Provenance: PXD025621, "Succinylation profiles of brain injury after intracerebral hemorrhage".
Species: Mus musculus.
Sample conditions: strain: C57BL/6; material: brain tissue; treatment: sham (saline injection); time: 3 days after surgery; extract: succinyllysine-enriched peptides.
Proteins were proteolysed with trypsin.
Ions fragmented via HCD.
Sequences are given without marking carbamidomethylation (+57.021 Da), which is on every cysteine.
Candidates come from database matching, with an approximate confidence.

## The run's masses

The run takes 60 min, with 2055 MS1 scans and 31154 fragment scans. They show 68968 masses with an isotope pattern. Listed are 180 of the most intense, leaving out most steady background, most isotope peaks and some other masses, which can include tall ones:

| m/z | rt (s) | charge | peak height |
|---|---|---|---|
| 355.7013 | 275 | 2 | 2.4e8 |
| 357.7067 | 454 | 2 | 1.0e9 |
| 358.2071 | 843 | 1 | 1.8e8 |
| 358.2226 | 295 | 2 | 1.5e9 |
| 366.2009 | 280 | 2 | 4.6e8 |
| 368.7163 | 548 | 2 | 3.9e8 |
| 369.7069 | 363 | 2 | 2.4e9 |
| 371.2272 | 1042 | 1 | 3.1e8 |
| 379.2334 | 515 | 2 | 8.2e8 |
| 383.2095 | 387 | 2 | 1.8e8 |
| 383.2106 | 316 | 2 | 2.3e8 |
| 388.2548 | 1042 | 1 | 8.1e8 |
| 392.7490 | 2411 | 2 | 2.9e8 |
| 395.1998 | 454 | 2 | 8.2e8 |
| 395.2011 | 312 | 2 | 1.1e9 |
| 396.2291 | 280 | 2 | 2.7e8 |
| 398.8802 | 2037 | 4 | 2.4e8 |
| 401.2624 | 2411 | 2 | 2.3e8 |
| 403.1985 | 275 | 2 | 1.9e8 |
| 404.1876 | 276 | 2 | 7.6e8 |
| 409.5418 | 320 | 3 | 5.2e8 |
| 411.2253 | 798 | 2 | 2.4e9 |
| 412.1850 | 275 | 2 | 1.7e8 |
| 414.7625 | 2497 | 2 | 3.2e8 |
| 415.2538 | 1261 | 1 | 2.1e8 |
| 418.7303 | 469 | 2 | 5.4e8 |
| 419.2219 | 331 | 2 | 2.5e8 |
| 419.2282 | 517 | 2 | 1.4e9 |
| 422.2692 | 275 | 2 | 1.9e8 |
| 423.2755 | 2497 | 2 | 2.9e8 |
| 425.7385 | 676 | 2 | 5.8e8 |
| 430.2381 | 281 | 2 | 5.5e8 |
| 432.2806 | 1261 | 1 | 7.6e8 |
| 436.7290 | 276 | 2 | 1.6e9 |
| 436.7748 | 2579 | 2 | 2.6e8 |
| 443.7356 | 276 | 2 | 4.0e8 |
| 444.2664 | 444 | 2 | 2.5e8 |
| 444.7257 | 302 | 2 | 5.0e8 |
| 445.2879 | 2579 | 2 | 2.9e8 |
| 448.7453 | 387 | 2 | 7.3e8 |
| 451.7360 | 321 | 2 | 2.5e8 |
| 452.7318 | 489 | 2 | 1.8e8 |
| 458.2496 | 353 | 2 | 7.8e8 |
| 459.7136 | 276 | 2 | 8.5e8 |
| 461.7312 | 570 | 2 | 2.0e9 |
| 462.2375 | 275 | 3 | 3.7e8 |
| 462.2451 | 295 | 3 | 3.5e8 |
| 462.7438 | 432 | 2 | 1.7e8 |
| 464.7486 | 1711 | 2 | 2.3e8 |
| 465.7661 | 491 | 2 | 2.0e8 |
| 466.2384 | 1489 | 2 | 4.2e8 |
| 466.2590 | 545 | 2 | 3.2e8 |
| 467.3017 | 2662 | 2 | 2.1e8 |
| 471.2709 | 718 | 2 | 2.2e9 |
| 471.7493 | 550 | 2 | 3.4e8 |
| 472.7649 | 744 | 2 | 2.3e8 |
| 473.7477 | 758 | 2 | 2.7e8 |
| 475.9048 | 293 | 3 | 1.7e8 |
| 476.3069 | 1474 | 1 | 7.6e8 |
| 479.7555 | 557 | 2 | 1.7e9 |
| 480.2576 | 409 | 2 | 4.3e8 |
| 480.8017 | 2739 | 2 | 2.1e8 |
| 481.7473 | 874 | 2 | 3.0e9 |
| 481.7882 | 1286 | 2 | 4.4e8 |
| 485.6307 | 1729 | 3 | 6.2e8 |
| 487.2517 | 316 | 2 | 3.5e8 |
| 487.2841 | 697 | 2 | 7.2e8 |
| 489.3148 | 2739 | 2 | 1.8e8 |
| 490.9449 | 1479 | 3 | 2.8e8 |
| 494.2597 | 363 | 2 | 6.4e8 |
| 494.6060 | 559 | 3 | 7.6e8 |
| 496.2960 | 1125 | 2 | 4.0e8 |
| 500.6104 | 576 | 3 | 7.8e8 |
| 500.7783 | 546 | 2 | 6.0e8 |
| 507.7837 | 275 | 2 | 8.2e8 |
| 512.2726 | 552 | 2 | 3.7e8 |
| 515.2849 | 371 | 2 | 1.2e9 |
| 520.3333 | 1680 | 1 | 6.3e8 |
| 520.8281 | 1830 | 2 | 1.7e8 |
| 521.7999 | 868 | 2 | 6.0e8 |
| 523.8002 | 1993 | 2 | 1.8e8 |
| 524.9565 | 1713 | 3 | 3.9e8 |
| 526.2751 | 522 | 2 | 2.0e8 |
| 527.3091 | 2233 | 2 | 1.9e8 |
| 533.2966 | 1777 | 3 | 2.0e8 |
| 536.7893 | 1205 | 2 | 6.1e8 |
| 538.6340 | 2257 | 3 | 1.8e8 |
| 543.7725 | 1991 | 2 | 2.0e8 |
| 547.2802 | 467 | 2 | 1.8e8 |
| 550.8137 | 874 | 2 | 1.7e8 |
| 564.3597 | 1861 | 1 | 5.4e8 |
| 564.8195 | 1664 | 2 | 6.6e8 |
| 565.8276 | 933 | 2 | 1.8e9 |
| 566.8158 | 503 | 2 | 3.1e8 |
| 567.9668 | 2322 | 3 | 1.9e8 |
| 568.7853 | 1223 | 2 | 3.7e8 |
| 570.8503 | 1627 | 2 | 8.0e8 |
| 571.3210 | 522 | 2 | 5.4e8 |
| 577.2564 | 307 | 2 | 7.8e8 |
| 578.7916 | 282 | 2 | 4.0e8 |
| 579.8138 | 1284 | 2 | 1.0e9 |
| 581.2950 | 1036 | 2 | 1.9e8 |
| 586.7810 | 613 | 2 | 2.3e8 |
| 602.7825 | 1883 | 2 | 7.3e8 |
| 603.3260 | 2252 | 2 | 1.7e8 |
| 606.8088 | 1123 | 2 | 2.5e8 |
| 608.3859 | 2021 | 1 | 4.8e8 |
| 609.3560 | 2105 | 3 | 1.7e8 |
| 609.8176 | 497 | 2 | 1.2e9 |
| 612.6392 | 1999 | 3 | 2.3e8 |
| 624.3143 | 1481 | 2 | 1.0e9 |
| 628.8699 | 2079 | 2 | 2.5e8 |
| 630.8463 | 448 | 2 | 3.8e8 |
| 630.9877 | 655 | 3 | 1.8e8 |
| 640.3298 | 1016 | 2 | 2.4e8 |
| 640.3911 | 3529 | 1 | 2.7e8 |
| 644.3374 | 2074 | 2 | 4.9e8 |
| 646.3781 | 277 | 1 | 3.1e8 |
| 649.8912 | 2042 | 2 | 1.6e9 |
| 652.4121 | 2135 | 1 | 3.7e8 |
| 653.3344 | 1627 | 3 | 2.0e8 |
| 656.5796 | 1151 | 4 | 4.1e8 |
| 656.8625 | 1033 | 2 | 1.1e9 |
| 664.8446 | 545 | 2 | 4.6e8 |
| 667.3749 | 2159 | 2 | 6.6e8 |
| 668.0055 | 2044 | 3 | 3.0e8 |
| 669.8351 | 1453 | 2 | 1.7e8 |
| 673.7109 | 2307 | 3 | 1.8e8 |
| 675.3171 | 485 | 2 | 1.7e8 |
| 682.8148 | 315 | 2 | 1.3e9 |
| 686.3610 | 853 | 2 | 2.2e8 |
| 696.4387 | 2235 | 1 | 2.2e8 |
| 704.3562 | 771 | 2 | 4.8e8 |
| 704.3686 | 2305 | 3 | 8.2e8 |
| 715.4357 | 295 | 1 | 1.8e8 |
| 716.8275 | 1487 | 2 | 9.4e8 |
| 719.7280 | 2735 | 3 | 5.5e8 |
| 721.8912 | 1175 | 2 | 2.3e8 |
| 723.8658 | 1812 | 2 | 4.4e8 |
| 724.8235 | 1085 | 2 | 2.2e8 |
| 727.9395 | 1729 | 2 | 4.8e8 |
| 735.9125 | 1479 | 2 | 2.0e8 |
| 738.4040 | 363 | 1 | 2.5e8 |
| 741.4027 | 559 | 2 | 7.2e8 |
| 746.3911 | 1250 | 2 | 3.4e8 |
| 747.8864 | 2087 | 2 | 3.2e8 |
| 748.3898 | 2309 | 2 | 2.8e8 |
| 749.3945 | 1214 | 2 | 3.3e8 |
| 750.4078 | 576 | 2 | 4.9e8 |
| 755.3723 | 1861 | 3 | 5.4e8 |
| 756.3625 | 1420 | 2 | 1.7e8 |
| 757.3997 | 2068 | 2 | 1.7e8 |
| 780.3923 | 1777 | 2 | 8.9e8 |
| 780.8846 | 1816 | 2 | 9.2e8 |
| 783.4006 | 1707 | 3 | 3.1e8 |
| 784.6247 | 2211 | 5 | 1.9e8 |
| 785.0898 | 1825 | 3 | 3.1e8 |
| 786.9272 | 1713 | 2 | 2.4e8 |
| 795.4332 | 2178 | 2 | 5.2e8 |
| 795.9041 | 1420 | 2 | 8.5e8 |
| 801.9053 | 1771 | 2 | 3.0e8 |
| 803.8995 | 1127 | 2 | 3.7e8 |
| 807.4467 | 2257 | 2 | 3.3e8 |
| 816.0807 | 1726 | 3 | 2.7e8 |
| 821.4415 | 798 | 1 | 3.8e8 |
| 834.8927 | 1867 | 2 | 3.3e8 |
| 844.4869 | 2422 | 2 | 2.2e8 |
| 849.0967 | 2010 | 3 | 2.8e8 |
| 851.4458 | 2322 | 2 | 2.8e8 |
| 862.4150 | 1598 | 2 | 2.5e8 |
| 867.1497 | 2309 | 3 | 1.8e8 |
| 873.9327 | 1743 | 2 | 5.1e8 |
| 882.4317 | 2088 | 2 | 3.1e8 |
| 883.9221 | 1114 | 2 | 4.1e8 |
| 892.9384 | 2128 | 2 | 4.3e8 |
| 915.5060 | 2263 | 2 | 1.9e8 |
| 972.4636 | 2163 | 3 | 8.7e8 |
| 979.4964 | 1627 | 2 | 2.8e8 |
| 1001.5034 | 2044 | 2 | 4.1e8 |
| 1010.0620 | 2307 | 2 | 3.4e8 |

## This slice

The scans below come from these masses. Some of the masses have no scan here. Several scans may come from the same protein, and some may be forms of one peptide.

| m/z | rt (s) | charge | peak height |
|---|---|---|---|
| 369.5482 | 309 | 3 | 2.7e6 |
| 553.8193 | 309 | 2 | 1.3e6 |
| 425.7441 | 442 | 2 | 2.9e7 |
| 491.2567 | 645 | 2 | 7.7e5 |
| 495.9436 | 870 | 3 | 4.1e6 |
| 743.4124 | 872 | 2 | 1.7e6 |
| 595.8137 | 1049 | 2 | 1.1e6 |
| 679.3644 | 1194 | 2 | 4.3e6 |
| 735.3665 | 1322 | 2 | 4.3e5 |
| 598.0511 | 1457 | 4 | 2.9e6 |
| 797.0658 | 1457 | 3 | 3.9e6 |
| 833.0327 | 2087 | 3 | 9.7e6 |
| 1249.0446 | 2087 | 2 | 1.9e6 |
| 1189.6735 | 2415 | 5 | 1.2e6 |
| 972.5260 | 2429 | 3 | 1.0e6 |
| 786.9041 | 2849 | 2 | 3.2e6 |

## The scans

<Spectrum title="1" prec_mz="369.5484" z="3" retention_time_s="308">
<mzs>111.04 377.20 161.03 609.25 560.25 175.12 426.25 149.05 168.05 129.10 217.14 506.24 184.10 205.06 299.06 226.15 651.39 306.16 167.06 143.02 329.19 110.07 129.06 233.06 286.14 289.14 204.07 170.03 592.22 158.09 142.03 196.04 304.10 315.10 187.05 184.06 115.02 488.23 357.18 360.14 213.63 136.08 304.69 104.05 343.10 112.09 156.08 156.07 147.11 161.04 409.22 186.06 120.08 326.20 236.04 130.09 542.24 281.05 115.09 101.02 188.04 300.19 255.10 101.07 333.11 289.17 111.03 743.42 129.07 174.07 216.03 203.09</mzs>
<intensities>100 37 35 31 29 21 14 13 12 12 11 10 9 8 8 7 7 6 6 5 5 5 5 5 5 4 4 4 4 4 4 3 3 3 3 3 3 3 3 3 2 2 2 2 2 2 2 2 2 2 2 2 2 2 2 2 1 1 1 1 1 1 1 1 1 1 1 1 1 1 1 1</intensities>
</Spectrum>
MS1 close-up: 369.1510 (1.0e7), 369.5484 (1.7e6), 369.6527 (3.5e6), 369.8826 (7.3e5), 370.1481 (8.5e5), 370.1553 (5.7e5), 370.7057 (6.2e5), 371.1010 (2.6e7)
Likeliest peptide: AGK[+100.0160]VPKPGPR, probability 70%; something unlisted, probability 30%
Source protein: NADH dehydrogenase [ubiquinone] flavoprotein 2, mitochondrial (Ndufv2, Q9D6J6), if the peptide is right
Peak assignments:
ion	m/z
y1	175.12
y4	426.25
y6	651.39
y3	329.19
y1-NH3	158.09
b3	357.18
y4²⁺	213.63
immonium R-NH3	112.09
y4-NH3	409.22
y6²⁺	326.20
a2	101.07
b2	129.07

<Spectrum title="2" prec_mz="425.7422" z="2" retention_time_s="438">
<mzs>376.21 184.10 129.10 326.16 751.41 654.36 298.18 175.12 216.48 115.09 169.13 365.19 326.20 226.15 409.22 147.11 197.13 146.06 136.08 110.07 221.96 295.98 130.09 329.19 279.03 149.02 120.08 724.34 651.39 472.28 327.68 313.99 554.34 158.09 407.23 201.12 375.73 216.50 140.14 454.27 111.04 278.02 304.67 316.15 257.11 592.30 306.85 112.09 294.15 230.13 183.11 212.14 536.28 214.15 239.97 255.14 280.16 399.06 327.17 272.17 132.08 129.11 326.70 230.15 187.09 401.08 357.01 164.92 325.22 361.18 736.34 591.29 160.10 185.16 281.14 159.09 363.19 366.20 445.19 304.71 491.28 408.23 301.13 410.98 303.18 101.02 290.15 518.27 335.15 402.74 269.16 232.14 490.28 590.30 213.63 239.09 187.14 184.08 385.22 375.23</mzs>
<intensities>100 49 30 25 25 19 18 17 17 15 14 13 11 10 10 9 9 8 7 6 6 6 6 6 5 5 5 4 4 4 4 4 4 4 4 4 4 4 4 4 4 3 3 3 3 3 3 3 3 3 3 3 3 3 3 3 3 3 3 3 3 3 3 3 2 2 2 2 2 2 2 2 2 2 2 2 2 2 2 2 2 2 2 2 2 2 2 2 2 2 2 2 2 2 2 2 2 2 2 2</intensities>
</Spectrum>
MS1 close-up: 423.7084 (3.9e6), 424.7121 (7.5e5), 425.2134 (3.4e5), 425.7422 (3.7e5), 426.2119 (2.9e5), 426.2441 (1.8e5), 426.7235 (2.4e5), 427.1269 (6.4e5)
Likeliest peptide: VPK[+100.0160]PGPR, probability 95%
Source protein: NADH dehydrogenase [ubiquinone] flavoprotein 2, mitochondrial (Ndufv2, Q9D6J6)
Peak assignments:
ion	m/z
y6²⁺	376.21
y6	751.41
y5	654.36
y1	175.12
a2	169.13
y4-NH3	409.22
b2	197.13
y3	329.19
y5²⁺	327.68
y1-NH3	158.09
b3-H2O	407.23
immonium R-NH3	112.09
y2-NH3	255.14
y2	272.17
immonium R	129.11
y4²⁺	213.63

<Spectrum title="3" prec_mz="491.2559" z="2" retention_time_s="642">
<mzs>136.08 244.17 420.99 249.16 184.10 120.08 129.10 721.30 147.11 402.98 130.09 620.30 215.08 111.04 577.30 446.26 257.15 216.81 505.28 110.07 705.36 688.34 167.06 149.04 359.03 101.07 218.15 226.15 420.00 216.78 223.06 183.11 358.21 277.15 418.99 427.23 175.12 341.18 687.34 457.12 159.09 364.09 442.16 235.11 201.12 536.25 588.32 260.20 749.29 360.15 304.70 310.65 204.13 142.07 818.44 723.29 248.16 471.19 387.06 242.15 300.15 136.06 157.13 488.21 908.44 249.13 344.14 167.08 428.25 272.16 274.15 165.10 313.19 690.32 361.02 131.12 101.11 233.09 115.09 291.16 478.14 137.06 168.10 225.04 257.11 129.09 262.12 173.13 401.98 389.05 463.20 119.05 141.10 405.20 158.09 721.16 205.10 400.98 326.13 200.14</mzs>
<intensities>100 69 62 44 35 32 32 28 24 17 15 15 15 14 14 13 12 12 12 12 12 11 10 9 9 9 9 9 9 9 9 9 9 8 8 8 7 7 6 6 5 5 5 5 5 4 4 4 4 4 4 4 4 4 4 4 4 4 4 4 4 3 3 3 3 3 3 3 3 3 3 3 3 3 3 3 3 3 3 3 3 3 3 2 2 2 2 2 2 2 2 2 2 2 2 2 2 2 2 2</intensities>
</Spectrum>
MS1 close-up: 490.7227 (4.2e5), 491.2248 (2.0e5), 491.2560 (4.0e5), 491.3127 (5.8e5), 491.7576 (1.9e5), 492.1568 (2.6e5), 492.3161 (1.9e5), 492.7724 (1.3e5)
Likeliest peptide: YLQMK[+100.0160]AK, probability 99%
Source protein: Cytosolic acyl coenzyme A thioester hydrolase (Acot7, Q91V12)
Peak assignments:
ion	m/z
immonium Y	136.08
a2	249.16
y1-H2O	129.10
y1	147.11
y1-NH3	130.09
y4	577.30
y3	446.26
y5	705.36
y5-NH3	688.34
immonium Q	101.07
y2	218.15
b2	277.15
y2-NH3	201.12
b4	536.25
y6	818.44
y3-H2O	428.25
immonium K	101.11
y2-H2O	200.14

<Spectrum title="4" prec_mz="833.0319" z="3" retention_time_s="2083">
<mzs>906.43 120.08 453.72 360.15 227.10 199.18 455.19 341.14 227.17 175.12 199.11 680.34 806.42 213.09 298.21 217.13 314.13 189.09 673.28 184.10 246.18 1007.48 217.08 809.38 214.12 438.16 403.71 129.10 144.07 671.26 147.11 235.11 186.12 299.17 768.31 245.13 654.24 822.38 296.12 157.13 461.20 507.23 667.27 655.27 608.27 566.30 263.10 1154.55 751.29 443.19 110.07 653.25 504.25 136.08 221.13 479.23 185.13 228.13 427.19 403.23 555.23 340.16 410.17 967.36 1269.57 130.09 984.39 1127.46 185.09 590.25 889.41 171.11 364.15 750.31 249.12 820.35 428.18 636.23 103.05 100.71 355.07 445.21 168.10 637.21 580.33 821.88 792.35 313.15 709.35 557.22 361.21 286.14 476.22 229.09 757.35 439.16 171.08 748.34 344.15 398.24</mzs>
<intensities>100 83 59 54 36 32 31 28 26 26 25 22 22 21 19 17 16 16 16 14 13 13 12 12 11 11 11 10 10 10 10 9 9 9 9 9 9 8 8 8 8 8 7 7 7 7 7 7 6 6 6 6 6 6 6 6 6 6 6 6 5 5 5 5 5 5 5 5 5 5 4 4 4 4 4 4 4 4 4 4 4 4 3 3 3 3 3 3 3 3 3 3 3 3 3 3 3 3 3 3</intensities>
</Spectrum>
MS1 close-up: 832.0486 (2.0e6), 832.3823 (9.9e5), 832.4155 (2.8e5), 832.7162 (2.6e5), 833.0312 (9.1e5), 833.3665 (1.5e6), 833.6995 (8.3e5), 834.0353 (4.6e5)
Likeliest peptide: DTPENNPDTPFDFTPENYK[+100.0160]R, probability 99%
Source protein: NADH dehydrogenase [ubiquinone] flavoprotein 2, mitochondrial (Ndufv2, Q9D6J6)
Peak assignments:
ion	m/z
y6	906.43
immonium F	120.08
y6²⁺	453.72
int. PFD	360.15
int. PE	227.10
int. PENN	455.19
int. PEN	341.14
y1	175.12
int. TP	199.11
y4	680.34
int. PD	213.09
int. PF-CO	217.13
b3	314.13
a2	189.09
int. PDTPFD	673.28
y7	1007.48
b2	217.08
y5	809.38
b6	671.26
int. FD-CO	235.11
b7	768.31
int. PF	245.13
b6-NH3	654.24
b3-H2O	296.12
int. DTPF	461.20
int. PENNPD	667.27
int. PFDFT	608.27
y3	566.30
int. FD	263.10
y8	1154.55
b7-NH3	751.29
b6-H2O	653.25
y7²⁺	504.25
immonium Y	136.08
int. FT-CO	221.13
y2	403.23
b9-NH3	967.36
y9	1269.57
b9	984.39
int. PD-CO	185.09
y6-NH3	889.41
int. TP-CO	171.11
int. DFT	364.15
b7-H2O	750.31
int. FT	249.12
int. NPDT	428.18
y5-NH3	792.35
b5	557.22
a3	286.14
int. NN	229.09
y11²⁺	757.35
y11-H2O²⁺	748.34

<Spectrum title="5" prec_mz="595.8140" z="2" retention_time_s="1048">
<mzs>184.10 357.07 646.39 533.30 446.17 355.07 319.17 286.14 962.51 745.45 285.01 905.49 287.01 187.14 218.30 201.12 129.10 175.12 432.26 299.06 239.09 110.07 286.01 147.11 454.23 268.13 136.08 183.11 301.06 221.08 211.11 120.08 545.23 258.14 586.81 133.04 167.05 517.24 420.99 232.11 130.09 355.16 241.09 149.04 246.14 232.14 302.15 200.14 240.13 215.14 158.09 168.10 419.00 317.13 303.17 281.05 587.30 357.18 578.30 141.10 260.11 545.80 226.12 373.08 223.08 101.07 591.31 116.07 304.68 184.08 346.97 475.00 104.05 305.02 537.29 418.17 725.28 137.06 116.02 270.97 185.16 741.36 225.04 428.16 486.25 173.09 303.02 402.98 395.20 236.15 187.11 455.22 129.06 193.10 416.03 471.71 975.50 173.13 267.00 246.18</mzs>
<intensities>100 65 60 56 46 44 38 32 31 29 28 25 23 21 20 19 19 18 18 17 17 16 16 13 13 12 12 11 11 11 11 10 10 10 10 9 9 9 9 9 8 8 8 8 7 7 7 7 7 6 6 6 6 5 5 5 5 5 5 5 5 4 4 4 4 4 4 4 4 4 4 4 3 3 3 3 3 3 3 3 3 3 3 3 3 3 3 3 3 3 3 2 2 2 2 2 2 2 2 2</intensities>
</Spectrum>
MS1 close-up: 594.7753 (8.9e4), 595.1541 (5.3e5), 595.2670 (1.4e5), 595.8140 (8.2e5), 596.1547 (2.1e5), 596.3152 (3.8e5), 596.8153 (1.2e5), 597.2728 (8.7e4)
Likeliest peptide: K[+100.0160]GCVITISGR, probability 99%
Source protein: Cytosolic acyl coenzyme A thioester hydrolase (Acot7, Q91V12)
Peak assignments:
ion	m/z
y6	646.39
y5	533.30
b3	446.17
y3	319.17
b2	286.14
y9	962.51
y7	745.45
y8	905.49
a1	201.12
y1	175.12
y4	432.26
b2-H2O	268.13
b4	545.23
a2	258.14
precursor-H2O²⁺	586.81
immonium C(cam)	133.04
a4	517.24
y2	232.14
y3-NH3	302.15
y1-NH3	158.09
int. GCV	317.13
precursor-NH3²⁺	587.30
a3	418.17
b6-H2O	741.36
b3-H2O	428.16

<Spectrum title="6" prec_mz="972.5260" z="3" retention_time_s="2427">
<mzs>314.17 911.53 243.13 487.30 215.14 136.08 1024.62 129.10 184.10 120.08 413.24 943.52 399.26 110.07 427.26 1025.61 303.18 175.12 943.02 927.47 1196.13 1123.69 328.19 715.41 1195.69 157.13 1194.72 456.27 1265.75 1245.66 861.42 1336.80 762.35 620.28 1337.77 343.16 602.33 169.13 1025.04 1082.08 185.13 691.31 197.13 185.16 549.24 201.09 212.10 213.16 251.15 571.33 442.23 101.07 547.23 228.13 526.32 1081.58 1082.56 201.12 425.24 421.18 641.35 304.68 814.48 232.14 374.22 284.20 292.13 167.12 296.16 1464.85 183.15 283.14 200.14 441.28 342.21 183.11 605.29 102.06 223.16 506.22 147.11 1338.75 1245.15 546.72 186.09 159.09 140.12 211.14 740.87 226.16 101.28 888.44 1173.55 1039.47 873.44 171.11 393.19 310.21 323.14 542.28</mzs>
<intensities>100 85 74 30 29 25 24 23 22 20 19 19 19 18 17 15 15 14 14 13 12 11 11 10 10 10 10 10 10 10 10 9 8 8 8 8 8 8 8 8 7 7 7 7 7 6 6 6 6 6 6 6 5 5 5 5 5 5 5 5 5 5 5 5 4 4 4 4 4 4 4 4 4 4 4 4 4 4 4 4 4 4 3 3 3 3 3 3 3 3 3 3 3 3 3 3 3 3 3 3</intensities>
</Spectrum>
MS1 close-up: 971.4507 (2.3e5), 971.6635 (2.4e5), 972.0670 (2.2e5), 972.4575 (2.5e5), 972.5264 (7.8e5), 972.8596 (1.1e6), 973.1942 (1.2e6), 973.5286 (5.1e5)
Likeliest peptide: IEAIVK[+100.0160]NYPEGHQAAAVLPVLDLAQR, probability 99%
Source protein: NADH dehydrogenase [ubiquinone] flavoprotein 2, mitochondrial (Ndufv2, Q9D6J6)
Peak assignments:
ion	m/z
b3	314.17
y8	911.53
b2	243.13
y4	487.30
a2	215.14
immonium Y	136.08
y9	1024.62
int. EAIV	413.24
y18²⁺ M+1	943.52
a4	399.26
immonium H	110.07
b4	427.26
y2	303.18
y1	175.12
y18²⁺	943.02
y10	1123.69
int. VK[+100.0160]	328.19
y6	715.41
int. AI-CO	157.13
y11	1194.72
y8²⁺	456.27
y12	1265.75
y22²⁺ M+1	1245.66
b15²⁺	861.42
y13	1336.80
int. PEGHQA	620.28
int. K[+100.0160]N	343.16
y5	602.33
int. PV-CO	169.13
y20²⁺ M+1	1082.08
int. AI	185.13
int. PV	197.13
int. IV-CO	185.16
int. PEGHQ	549.24
int. EA	201.09
int. IV	213.16
int. VK[+100.0160]N	442.23
immonium Q	101.07
b5	526.32
y20²⁺	1081.58
int. PVLD	425.24
int. PEGH	421.18
y7	814.48
y3	374.22
int. AIV	284.20
b3-H2O	296.16
y14	1464.85
int. LP-CO	183.15
int. VK[+100.0160]NY	605.29
immonium E	102.06
int. K[+100.0160]NY	506.22
y22²⁺	1245.15
int. LP	211.14
b16-NH3²⁺	888.44
int. AV	171.11
int. VLP	310.21
int. GHQ	323.14

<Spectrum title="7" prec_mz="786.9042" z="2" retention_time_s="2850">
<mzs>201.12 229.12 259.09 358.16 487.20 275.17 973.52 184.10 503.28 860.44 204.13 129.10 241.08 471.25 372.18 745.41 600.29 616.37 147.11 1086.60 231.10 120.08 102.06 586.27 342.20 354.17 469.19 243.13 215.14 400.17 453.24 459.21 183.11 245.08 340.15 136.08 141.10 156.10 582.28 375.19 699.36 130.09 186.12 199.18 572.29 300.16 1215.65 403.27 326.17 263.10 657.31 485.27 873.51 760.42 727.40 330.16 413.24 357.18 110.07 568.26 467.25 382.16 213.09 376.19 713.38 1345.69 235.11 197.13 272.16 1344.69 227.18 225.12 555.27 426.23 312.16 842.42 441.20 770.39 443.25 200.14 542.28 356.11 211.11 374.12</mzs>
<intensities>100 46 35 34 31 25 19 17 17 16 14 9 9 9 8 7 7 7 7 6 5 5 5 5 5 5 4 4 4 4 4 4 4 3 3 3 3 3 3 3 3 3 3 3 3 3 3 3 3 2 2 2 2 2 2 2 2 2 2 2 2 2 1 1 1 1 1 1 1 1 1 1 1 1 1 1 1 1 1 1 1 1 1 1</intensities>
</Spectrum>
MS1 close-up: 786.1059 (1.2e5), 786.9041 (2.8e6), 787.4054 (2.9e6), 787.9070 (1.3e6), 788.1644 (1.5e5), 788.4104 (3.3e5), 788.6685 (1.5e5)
Likeliest peptide: DIEEIIDELK[+100.0160]AGK, probability 99%
Source protein: NADH dehydrogenase [ubiquinone] flavoprotein 2, mitochondrial (Ndufv2, Q9D6J6)
Peak assignments:
ion	m/z
a2	201.12
b2	229.12
int. EE	259.09
b3	358.16
b4	487.20
y3	275.17
y8	973.52
y4	503.28
y7	860.44
y2	204.13
y1-H2O	129.10
int. EE-H2O	241.08
int. ELK[+100.0160]	471.25
int. IEE	372.18
y6	745.41
b5	600.29
y5	616.37
y1	147.11
y9	1086.60
int. EE-CO	231.10
immonium E	102.06
int. DELK[+100.0160]	586.27
int. LK[+100.0160]	342.20
int. IEE-H2O	354.17
b4-H2O	469.19
int. IE	243.13
int. IE-CO	215.14
int. ELK[+100.0160]-H2O	453.24
a4	459.21
int. DE	245.08
b3-H2O	340.15
b5-H2O	582.28
y1-NH3	130.09
y2-H2O	186.12
int. II-CO	199.18
a5	572.29
int. K[+100.0160]A	300.16
y10	1215.65
y6-H2O	727.40
a3	330.16
int. LK[+100.0160]A	413.24
int. K[+100.0160]AG	357.18
b6	713.38
y11 M+1	1345.69
int. K[+100.0160]A-CO	272.16
y11	1344.69
int. II	227.18
int. IE-H2O	225.12
y7-H2O	842.42
int. ELK[+100.0160]A	542.28
b2-H2O	211.11

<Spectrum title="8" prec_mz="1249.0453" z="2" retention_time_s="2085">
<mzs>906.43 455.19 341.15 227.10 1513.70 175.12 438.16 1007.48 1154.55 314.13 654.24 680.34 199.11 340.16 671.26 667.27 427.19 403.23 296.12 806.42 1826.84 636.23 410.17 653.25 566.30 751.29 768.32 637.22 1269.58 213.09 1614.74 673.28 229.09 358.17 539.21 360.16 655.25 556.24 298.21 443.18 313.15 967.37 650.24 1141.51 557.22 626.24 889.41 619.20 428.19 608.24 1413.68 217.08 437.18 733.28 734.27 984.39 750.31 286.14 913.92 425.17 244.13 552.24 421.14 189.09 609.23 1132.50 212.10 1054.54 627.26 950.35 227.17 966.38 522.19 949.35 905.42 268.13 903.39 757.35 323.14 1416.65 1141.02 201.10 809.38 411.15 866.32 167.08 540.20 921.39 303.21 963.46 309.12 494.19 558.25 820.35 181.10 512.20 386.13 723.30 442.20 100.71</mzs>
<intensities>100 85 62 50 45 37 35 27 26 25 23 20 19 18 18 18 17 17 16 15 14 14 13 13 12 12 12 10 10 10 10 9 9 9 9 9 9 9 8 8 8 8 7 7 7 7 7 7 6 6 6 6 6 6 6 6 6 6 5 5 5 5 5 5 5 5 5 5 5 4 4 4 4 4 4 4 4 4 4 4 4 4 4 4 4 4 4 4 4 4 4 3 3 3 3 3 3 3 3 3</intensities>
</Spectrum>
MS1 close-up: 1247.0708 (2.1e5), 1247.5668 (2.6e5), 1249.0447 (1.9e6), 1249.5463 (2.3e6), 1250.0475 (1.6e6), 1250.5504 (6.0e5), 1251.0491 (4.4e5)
Same neutral mass as scan 4, at another charge and at about the same time. Shared peaks include that scan's y3, y4, y5, y6, y7, y8, y9 and y11²⁺.
Likeliest peptide: DTPENNPDTPFDFTPENYK[+100.0160]R, probability 99%
Source protein: NADH dehydrogenase [ubiquinone] flavoprotein 2, mitochondrial (Ndufv2, Q9D6J6)
Peak assignments:
ion	m/z
y6	906.43
int. PENN	455.19
int. PEN	341.15
int. PE	227.10
y11	1513.70
y1	175.12
y7	1007.48
y8	1154.55
b3	314.13
b6-NH3	654.24
y4	680.34
int. TP	199.11
b6	671.26
int. PENNPD	667.27
y2	403.23
b3-H2O	296.12
int. FDF	410.17
b6-H2O	653.25
y3	566.30
b7-NH3	751.29
b7	768.32
y9	1269.58
int. PD	213.09
y12	1614.74
int. PDTPFD	673.28
int. NN	229.09
b5-H2O	539.21
int. PFD	360.16
b4	443.18
b9-NH3	967.37
b5	557.22
y6-NH3	889.41
b2	217.08
b9	984.39
b7-H2O	750.31
a3	286.14
y14²⁺	913.92
b4-H2O	425.17
int. PENNP	552.24
a2	189.09
y18-NH3²⁺	1132.50
int. NP	212.10
b9-H2O	966.38
y11²⁺	757.35
int. PEN-H2O	323.14
y10	1416.65
int. NN-CO	201.10
y5	809.38
b8-NH3	866.32
b5-NH3	540.20
int. TP-H2O	181.10
int. TPEN	442.20

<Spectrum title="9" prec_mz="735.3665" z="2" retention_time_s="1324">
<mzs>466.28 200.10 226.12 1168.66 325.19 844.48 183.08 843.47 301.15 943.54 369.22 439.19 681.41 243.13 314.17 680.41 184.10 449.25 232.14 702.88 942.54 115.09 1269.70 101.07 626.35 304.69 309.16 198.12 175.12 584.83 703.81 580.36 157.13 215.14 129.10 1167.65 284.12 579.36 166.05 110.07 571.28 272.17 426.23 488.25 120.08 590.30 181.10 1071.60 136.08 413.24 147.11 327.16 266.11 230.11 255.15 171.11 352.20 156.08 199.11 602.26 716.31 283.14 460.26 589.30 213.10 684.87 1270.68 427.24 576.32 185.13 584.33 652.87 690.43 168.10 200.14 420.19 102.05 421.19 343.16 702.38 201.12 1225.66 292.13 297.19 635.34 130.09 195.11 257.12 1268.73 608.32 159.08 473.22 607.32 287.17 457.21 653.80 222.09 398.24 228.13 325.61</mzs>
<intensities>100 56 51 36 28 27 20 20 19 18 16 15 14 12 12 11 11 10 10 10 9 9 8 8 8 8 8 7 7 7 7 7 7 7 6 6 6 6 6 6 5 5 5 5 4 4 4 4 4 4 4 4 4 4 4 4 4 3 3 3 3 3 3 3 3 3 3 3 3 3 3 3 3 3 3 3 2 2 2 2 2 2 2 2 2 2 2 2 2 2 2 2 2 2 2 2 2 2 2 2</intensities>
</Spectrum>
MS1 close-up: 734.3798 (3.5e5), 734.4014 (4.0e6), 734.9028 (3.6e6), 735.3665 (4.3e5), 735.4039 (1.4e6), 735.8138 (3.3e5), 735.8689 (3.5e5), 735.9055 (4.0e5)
Likeliest peptide: IEAIVK[+100.0160]NYPEGH, probability 40%; something unlisted, probability 60%
Source protein: NADH dehydrogenase [ubiquinone] flavoprotein 2, mitochondrial (Ndufv2, Q9D6J6), if the peptide is right
Peak assignments:
ion	m/z
y4	439.19
b2	243.13
b3	314.17
a2	215.14
immonium H	110.07
immonium Y	136.08
y1	156.08
y5	602.26
y2	213.10
immonium E	102.05
y4-H2O	421.19

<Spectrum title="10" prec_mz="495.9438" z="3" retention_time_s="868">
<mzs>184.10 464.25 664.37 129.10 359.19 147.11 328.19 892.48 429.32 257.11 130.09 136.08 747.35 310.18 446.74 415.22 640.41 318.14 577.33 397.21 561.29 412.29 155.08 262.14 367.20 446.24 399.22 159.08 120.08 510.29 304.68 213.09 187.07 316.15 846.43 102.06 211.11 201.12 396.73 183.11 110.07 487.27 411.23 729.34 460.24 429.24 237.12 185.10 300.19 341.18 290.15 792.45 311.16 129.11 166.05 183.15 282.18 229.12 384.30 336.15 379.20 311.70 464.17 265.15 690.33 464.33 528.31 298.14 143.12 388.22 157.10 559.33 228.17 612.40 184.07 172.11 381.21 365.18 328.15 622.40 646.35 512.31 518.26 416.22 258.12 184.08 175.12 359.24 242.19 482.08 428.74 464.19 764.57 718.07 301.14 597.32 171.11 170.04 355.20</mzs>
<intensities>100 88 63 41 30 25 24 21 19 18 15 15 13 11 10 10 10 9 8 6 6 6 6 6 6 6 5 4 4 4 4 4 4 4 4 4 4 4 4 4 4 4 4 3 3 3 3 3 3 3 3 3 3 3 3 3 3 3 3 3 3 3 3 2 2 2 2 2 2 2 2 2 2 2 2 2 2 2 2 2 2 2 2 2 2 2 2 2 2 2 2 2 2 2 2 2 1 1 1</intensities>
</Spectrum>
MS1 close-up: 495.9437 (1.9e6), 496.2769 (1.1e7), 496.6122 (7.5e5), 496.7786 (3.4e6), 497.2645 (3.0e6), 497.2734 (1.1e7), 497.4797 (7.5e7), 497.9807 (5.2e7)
Likeliest peptide: KLGIK[+100.0160]VGETTPDK, probability 55%; K[+100.0160]LGIKVGETTPDK, probability 45%
The doubt is over which residue is modified.
Source protein: NADH dehydrogenase [ubiquinone] flavoprotein 2, mitochondrial (Ndufv2, Q9D6J6)
Peak assignments (best match):
ion	m/z
y1-H2O	129.10
y3	359.19
y1	147.11
y1-NH3	130.09
y7	747.35
b5	640.41
y5	561.29
b4	412.29
y2	262.14
y8	846.43
immonium E	102.06
y7-H2O	729.34
y4	460.24
y3-H2O	341.18
b3-NH3	282.18
a4	384.30
b5-H2O²⁺	311.70
y6	690.33
y7-H2O²⁺	365.18
b5-H2O	622.40
b2	242.19

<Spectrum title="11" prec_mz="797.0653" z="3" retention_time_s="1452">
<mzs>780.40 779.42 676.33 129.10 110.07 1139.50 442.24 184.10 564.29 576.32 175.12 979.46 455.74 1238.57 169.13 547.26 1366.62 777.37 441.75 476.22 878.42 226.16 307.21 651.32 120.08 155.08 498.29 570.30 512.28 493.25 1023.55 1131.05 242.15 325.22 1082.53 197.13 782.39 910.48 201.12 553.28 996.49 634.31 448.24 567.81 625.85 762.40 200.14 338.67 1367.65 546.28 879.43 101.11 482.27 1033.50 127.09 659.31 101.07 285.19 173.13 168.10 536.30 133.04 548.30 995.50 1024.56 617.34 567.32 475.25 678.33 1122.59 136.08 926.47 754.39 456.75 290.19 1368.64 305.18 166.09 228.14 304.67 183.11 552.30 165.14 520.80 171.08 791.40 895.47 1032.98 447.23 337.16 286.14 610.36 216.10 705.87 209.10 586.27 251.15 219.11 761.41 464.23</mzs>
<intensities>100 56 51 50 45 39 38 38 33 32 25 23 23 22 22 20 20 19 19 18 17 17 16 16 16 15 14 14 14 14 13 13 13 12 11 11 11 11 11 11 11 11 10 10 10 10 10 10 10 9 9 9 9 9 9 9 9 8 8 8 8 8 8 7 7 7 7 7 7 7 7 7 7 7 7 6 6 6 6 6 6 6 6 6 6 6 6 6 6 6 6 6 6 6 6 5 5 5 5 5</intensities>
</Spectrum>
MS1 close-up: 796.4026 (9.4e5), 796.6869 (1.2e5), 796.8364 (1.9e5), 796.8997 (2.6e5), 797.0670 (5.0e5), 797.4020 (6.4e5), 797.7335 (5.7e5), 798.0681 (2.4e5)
Likeliest peptide: KPVGK[+100.0160]YHIQVCTTTPCMLR, probability 99%
Source protein: NADH dehydrogenase [ubiquinone] flavoprotein 2, mitochondrial (Ndufv2, Q9D6J6)
Peak assignments:
ion	m/z
y5	676.33
immonium H	110.07
y9	1139.50
b9²⁺	576.32
y1	175.12
y8	979.46
b7²⁺	455.74
y10	1238.57
y11	1366.62
y6	777.37
y7	878.42
b2	226.16
b3-H2O	307.21
b8²⁺	512.28
b8	1023.55
y18²⁺	1131.05
b3	325.22
y17²⁺	1082.53
b7	910.48
b9-NH3²⁺	567.81
b10²⁺	625.85
y5²⁺	338.67
a1	101.11
y5-NH3	659.31
immonium Q	101.07
immonium C(cam)	133.04
b10-NH3²⁺	617.34
b9-H2O²⁺	567.32
immonium Y	136.08
b4-NH3²⁺	183.11
precursor-NH3³⁺	791.40
y16²⁺	1032.98
b7-NH3²⁺	447.23
b5	610.36
b11²⁺	705.87
int. GK[+100.0160]YH	586.27

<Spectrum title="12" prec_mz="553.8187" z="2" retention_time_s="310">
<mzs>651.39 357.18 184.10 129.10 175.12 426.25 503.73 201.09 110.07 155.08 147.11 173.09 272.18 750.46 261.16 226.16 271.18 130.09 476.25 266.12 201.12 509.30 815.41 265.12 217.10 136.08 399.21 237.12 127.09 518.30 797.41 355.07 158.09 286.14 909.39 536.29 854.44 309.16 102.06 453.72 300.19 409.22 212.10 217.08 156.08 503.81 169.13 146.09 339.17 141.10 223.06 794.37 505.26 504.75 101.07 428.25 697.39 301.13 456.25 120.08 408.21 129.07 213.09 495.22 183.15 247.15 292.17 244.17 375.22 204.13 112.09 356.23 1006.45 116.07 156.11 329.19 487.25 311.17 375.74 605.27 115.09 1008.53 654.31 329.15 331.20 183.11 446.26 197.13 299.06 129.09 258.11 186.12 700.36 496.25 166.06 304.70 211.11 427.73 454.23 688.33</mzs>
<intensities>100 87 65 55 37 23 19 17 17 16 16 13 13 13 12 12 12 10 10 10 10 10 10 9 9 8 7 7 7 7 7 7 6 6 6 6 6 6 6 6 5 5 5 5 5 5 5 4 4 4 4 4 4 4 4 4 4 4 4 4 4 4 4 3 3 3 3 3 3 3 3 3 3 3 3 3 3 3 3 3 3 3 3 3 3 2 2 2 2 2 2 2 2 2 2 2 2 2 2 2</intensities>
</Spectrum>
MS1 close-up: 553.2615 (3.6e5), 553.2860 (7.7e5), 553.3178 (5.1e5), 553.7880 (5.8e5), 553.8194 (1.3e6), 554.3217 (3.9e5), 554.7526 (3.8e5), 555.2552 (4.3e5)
Likeliest peptide: AGK[+100.0160]VPKPGPR, probability 90%
Source protein: NADH dehydrogenase [ubiquinone] flavoprotein 2, mitochondrial (Ndufv2, Q9D6J6)
Peak assignments:
ion	m/z
y6	651.39
b3	357.18
y1	175.12
y4	426.25
y7	750.46
y9²⁺	518.30
y1-NH3	158.09
y4-NH3	409.22
b3-H2O	339.17
a2	101.07
a4	428.25
b4	456.25
b2	129.07
immonium R-NH3	112.09
y7²⁺	375.74

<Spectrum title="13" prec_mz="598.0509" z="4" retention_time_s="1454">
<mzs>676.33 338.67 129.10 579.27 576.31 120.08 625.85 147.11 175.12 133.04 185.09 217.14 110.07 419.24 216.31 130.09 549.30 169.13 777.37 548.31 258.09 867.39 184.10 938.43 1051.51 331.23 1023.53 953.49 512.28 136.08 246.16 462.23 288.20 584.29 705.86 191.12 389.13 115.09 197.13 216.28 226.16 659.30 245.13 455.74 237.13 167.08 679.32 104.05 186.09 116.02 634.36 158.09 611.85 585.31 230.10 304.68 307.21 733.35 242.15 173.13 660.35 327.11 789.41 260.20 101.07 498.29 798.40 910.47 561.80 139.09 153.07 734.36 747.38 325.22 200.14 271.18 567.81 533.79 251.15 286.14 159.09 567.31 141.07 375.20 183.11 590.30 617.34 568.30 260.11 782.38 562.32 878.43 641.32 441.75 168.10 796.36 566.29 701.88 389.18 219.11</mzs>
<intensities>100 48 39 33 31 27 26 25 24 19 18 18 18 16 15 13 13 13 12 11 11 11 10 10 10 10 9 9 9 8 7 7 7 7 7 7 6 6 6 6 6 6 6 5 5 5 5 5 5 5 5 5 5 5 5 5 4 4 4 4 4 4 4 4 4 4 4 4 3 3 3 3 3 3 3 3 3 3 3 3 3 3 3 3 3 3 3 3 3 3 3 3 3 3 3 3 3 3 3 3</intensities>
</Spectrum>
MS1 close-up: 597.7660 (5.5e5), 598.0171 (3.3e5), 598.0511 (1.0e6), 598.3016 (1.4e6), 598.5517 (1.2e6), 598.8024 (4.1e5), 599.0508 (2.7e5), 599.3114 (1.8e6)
The same neutral mass as scan 11, at another charge and at about the same time. Shared peaks include that scan's b9²⁺, b10²⁺, b11²⁺, y1, y5, y5²⁺, y6 and y7.
Likeliest peptide: KPVGK[+100.0160]YHIQVCTTTPCMLR, probability 99%
Source protein: NADH dehydrogenase [ubiquinone] flavoprotein 2, mitochondrial (Ndufv2, Q9D6J6)
Peak assignments:
ion	m/z
y5	676.33
y5²⁺	338.67
y4	579.27
b9²⁺	576.31
b10²⁺	625.85
y1	175.12
immonium C(cam)	133.04
int. ML-CO	217.14
immonium H	110.07
y3	419.24
int. PV-CO	169.13
y6	777.37
int. PC	258.09
b17²⁺	1051.51
b8²⁺	512.28
immonium Y	136.08
y2	288.20
b11²⁺	705.86
int. PCM	389.13
int. PV	197.13
b2	226.16
y5-NH3	659.30
int. ML	245.13
b7²⁺	455.74
immonium M	104.05
y1-NH3	158.09
int. PC-CO	230.10
b3-H2O	307.21
int. IQ	242.15
immonium Q	101.07
b13-NH3²⁺	798.40
b7	910.47
b12-H2O²⁺	747.38
b3	325.22
y2-NH3	271.18
b9-H2O²⁺ M+1	567.81
int. HI	251.15
int. GK[+100.0160]	286.14
b9-H2O²⁺	567.31
b4-NH3²⁺	183.11
b10-NH3²⁺	617.34
int. VC	260.11
int. PVGK[+100.0160]YH	782.38
y7	878.43

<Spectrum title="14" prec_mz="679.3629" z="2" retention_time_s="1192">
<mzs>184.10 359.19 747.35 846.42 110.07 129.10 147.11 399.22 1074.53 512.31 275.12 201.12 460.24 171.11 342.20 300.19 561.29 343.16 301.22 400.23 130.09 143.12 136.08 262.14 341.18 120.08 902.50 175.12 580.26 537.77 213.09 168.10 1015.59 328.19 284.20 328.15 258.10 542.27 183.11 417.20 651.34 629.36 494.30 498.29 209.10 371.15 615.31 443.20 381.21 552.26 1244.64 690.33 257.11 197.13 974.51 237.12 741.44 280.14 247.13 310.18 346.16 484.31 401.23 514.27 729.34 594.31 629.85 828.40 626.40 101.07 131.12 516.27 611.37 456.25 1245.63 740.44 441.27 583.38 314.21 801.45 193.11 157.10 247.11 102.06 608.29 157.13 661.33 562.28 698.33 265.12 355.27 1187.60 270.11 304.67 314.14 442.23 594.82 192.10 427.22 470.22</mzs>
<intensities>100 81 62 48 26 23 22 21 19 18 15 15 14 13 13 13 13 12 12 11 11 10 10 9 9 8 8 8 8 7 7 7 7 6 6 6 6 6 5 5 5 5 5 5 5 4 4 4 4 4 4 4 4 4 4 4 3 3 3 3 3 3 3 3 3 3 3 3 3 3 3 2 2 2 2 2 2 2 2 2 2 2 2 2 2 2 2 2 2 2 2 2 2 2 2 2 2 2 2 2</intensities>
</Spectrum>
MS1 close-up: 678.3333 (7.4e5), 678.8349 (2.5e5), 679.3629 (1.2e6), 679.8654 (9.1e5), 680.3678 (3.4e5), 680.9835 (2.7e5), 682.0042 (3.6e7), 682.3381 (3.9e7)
Likeliest peptide: LGIK[+100.0160]VGETTPDK, probability 99%
Source protein: NADH dehydrogenase [ubiquinone] flavoprotein 2, mitochondrial (Ndufv2, Q9D6J6)
Peak assignments:
ion	m/z
y3	359.19
y7	747.35
y8	846.42
y1-H2O	129.10
y1	147.11
b7²⁺	399.22
y9	1074.53
b4	512.31
y4	460.24
b2	171.11
int. IK[+100.0160]	342.20
y5	561.29
y1-NH3	130.09
a2	143.12
y2	262.14
y3-H2O	341.18
y9²⁺	537.77
int. PD	213.09
b3	284.20
b4-H2O	494.30
int. GIK[+100.0160]V	498.29
y11	1244.64
y6	690.33
a4	484.31
y7-H2O	729.34
y10²⁺	594.31
y8-H2O	828.40
b5	611.37
int. IK[+100.0160]V	441.27
a5	583.38
int. IK[+100.0160]-CO	314.21
int. VG	157.10
immonium E	102.06
int. TPD	314.14
y4-H2O	442.23

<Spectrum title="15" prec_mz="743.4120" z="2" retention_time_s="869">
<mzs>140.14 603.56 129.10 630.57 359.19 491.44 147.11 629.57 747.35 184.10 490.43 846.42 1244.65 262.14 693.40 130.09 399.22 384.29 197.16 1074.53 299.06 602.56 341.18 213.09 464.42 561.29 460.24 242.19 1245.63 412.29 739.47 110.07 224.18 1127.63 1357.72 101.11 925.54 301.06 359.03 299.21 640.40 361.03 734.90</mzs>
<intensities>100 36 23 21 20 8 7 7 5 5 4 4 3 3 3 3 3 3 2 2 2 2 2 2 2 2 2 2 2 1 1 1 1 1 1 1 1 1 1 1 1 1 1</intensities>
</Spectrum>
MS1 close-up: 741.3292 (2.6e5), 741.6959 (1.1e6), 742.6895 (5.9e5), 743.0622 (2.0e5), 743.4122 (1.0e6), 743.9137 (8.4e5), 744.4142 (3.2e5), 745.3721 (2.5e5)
Against scan 14, the neutral mass is about 128.10 Da heavier. Recurring here: scan 14's y2, y3, y4, y5, y7, y8, y9 and y11. Shifted by that mass: scan 14's b2 to 299.21 (b3 here), b3 to 412.29 (b4 here), b4 to 640.40 (b5 here), b5 to 739.47 (b6 here).
Likeliest peptide: KLGIK[+100.0160]VGETTPDK, probability 99%
Source protein: NADH dehydrogenase [ubiquinone] flavoprotein 2, mitochondrial (Ndufv2, Q9D6J6)
Peak assignments:
ion	m/z
y1-H2O	129.10
y3	359.19
y1	147.11
y7	747.35
y8	846.42
y11	1244.65
y2	262.14
y1-NH3	130.09
int. GIK[+100.0160]	399.22
a4	384.29
y9	1074.53
y3-H2O	341.18
y5	561.29
y4	460.24
b2	242.19
b4	412.29
b6	739.47
b2-H2O	224.18
b10	1127.63
y12	1357.72
a1	101.11
b8	925.54
b3	299.21
b5	640.40
precursor-NH3²⁺	734.90

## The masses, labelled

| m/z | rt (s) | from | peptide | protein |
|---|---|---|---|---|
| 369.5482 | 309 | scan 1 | AGK[+100.0160]VPKPGPR (uncertain) | Ndufv2, if the peptide is right |
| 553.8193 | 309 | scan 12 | AGK[+100.0160]VPKPGPR | Ndufv2 |
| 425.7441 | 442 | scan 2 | VPK[+100.0160]PGPR | Ndufv2 |
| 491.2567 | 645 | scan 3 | YLQMK[+100.0160]AK | Acot7 |
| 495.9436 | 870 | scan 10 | KLGIK[+100.0160]VGETTPDK (site uncertain) | Ndufv2 |
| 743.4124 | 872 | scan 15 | KLGIK[+100.0160]VGETTPDK | Ndufv2 |
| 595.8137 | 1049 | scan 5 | K[+100.0160]GCVITISGR | Acot7 |
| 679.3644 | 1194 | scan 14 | LGIK[+100.0160]VGETTPDK | Ndufv2 |
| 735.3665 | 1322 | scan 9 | IEAIVK[+100.0160]NYPEGH (only a guess) | Ndufv2, if the peptide is right |
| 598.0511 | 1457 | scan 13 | KPVGK[+100.0160]YHIQVCTTTPCMLR | Ndufv2 |
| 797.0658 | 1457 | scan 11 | KPVGK[+100.0160]YHIQVCTTTPCMLR | Ndufv2 |
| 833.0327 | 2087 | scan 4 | DTPENNPDTPFDFTPENYK[+100.0160]R | Ndufv2 |
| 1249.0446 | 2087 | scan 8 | DTPENNPDTPFDFTPENYK[+100.0160]R | Ndufv2 |
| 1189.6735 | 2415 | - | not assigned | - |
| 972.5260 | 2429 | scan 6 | IEAIVK[+100.0160]NYPEGHQAAAVLPVLDLAQR | Ndufv2 |
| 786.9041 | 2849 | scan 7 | DIEEIIDELK[+100.0160]AGK | Ndufv2 |

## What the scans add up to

- Scans 2, 4, 6, 7, 8, 10, 11, 12, 13, 14 and 15: 8 peptides of NADH dehydrogenase [ubiquinone] flavoprotein 2, mitochondrial (Ndufv2, Q9D6J6). These scans cover residues 42-87, 124-142, 154-166 and 199-218 of its 248 residues. Scans 1 and 9 may belong here too.
- Scans 3 and 5: 2 peptides of Cytosolic acyl coenzyme A thioester hydrolase (Acot7, Q91V12). These scans cover residues 287-296 and 366-372 of its 381 residues.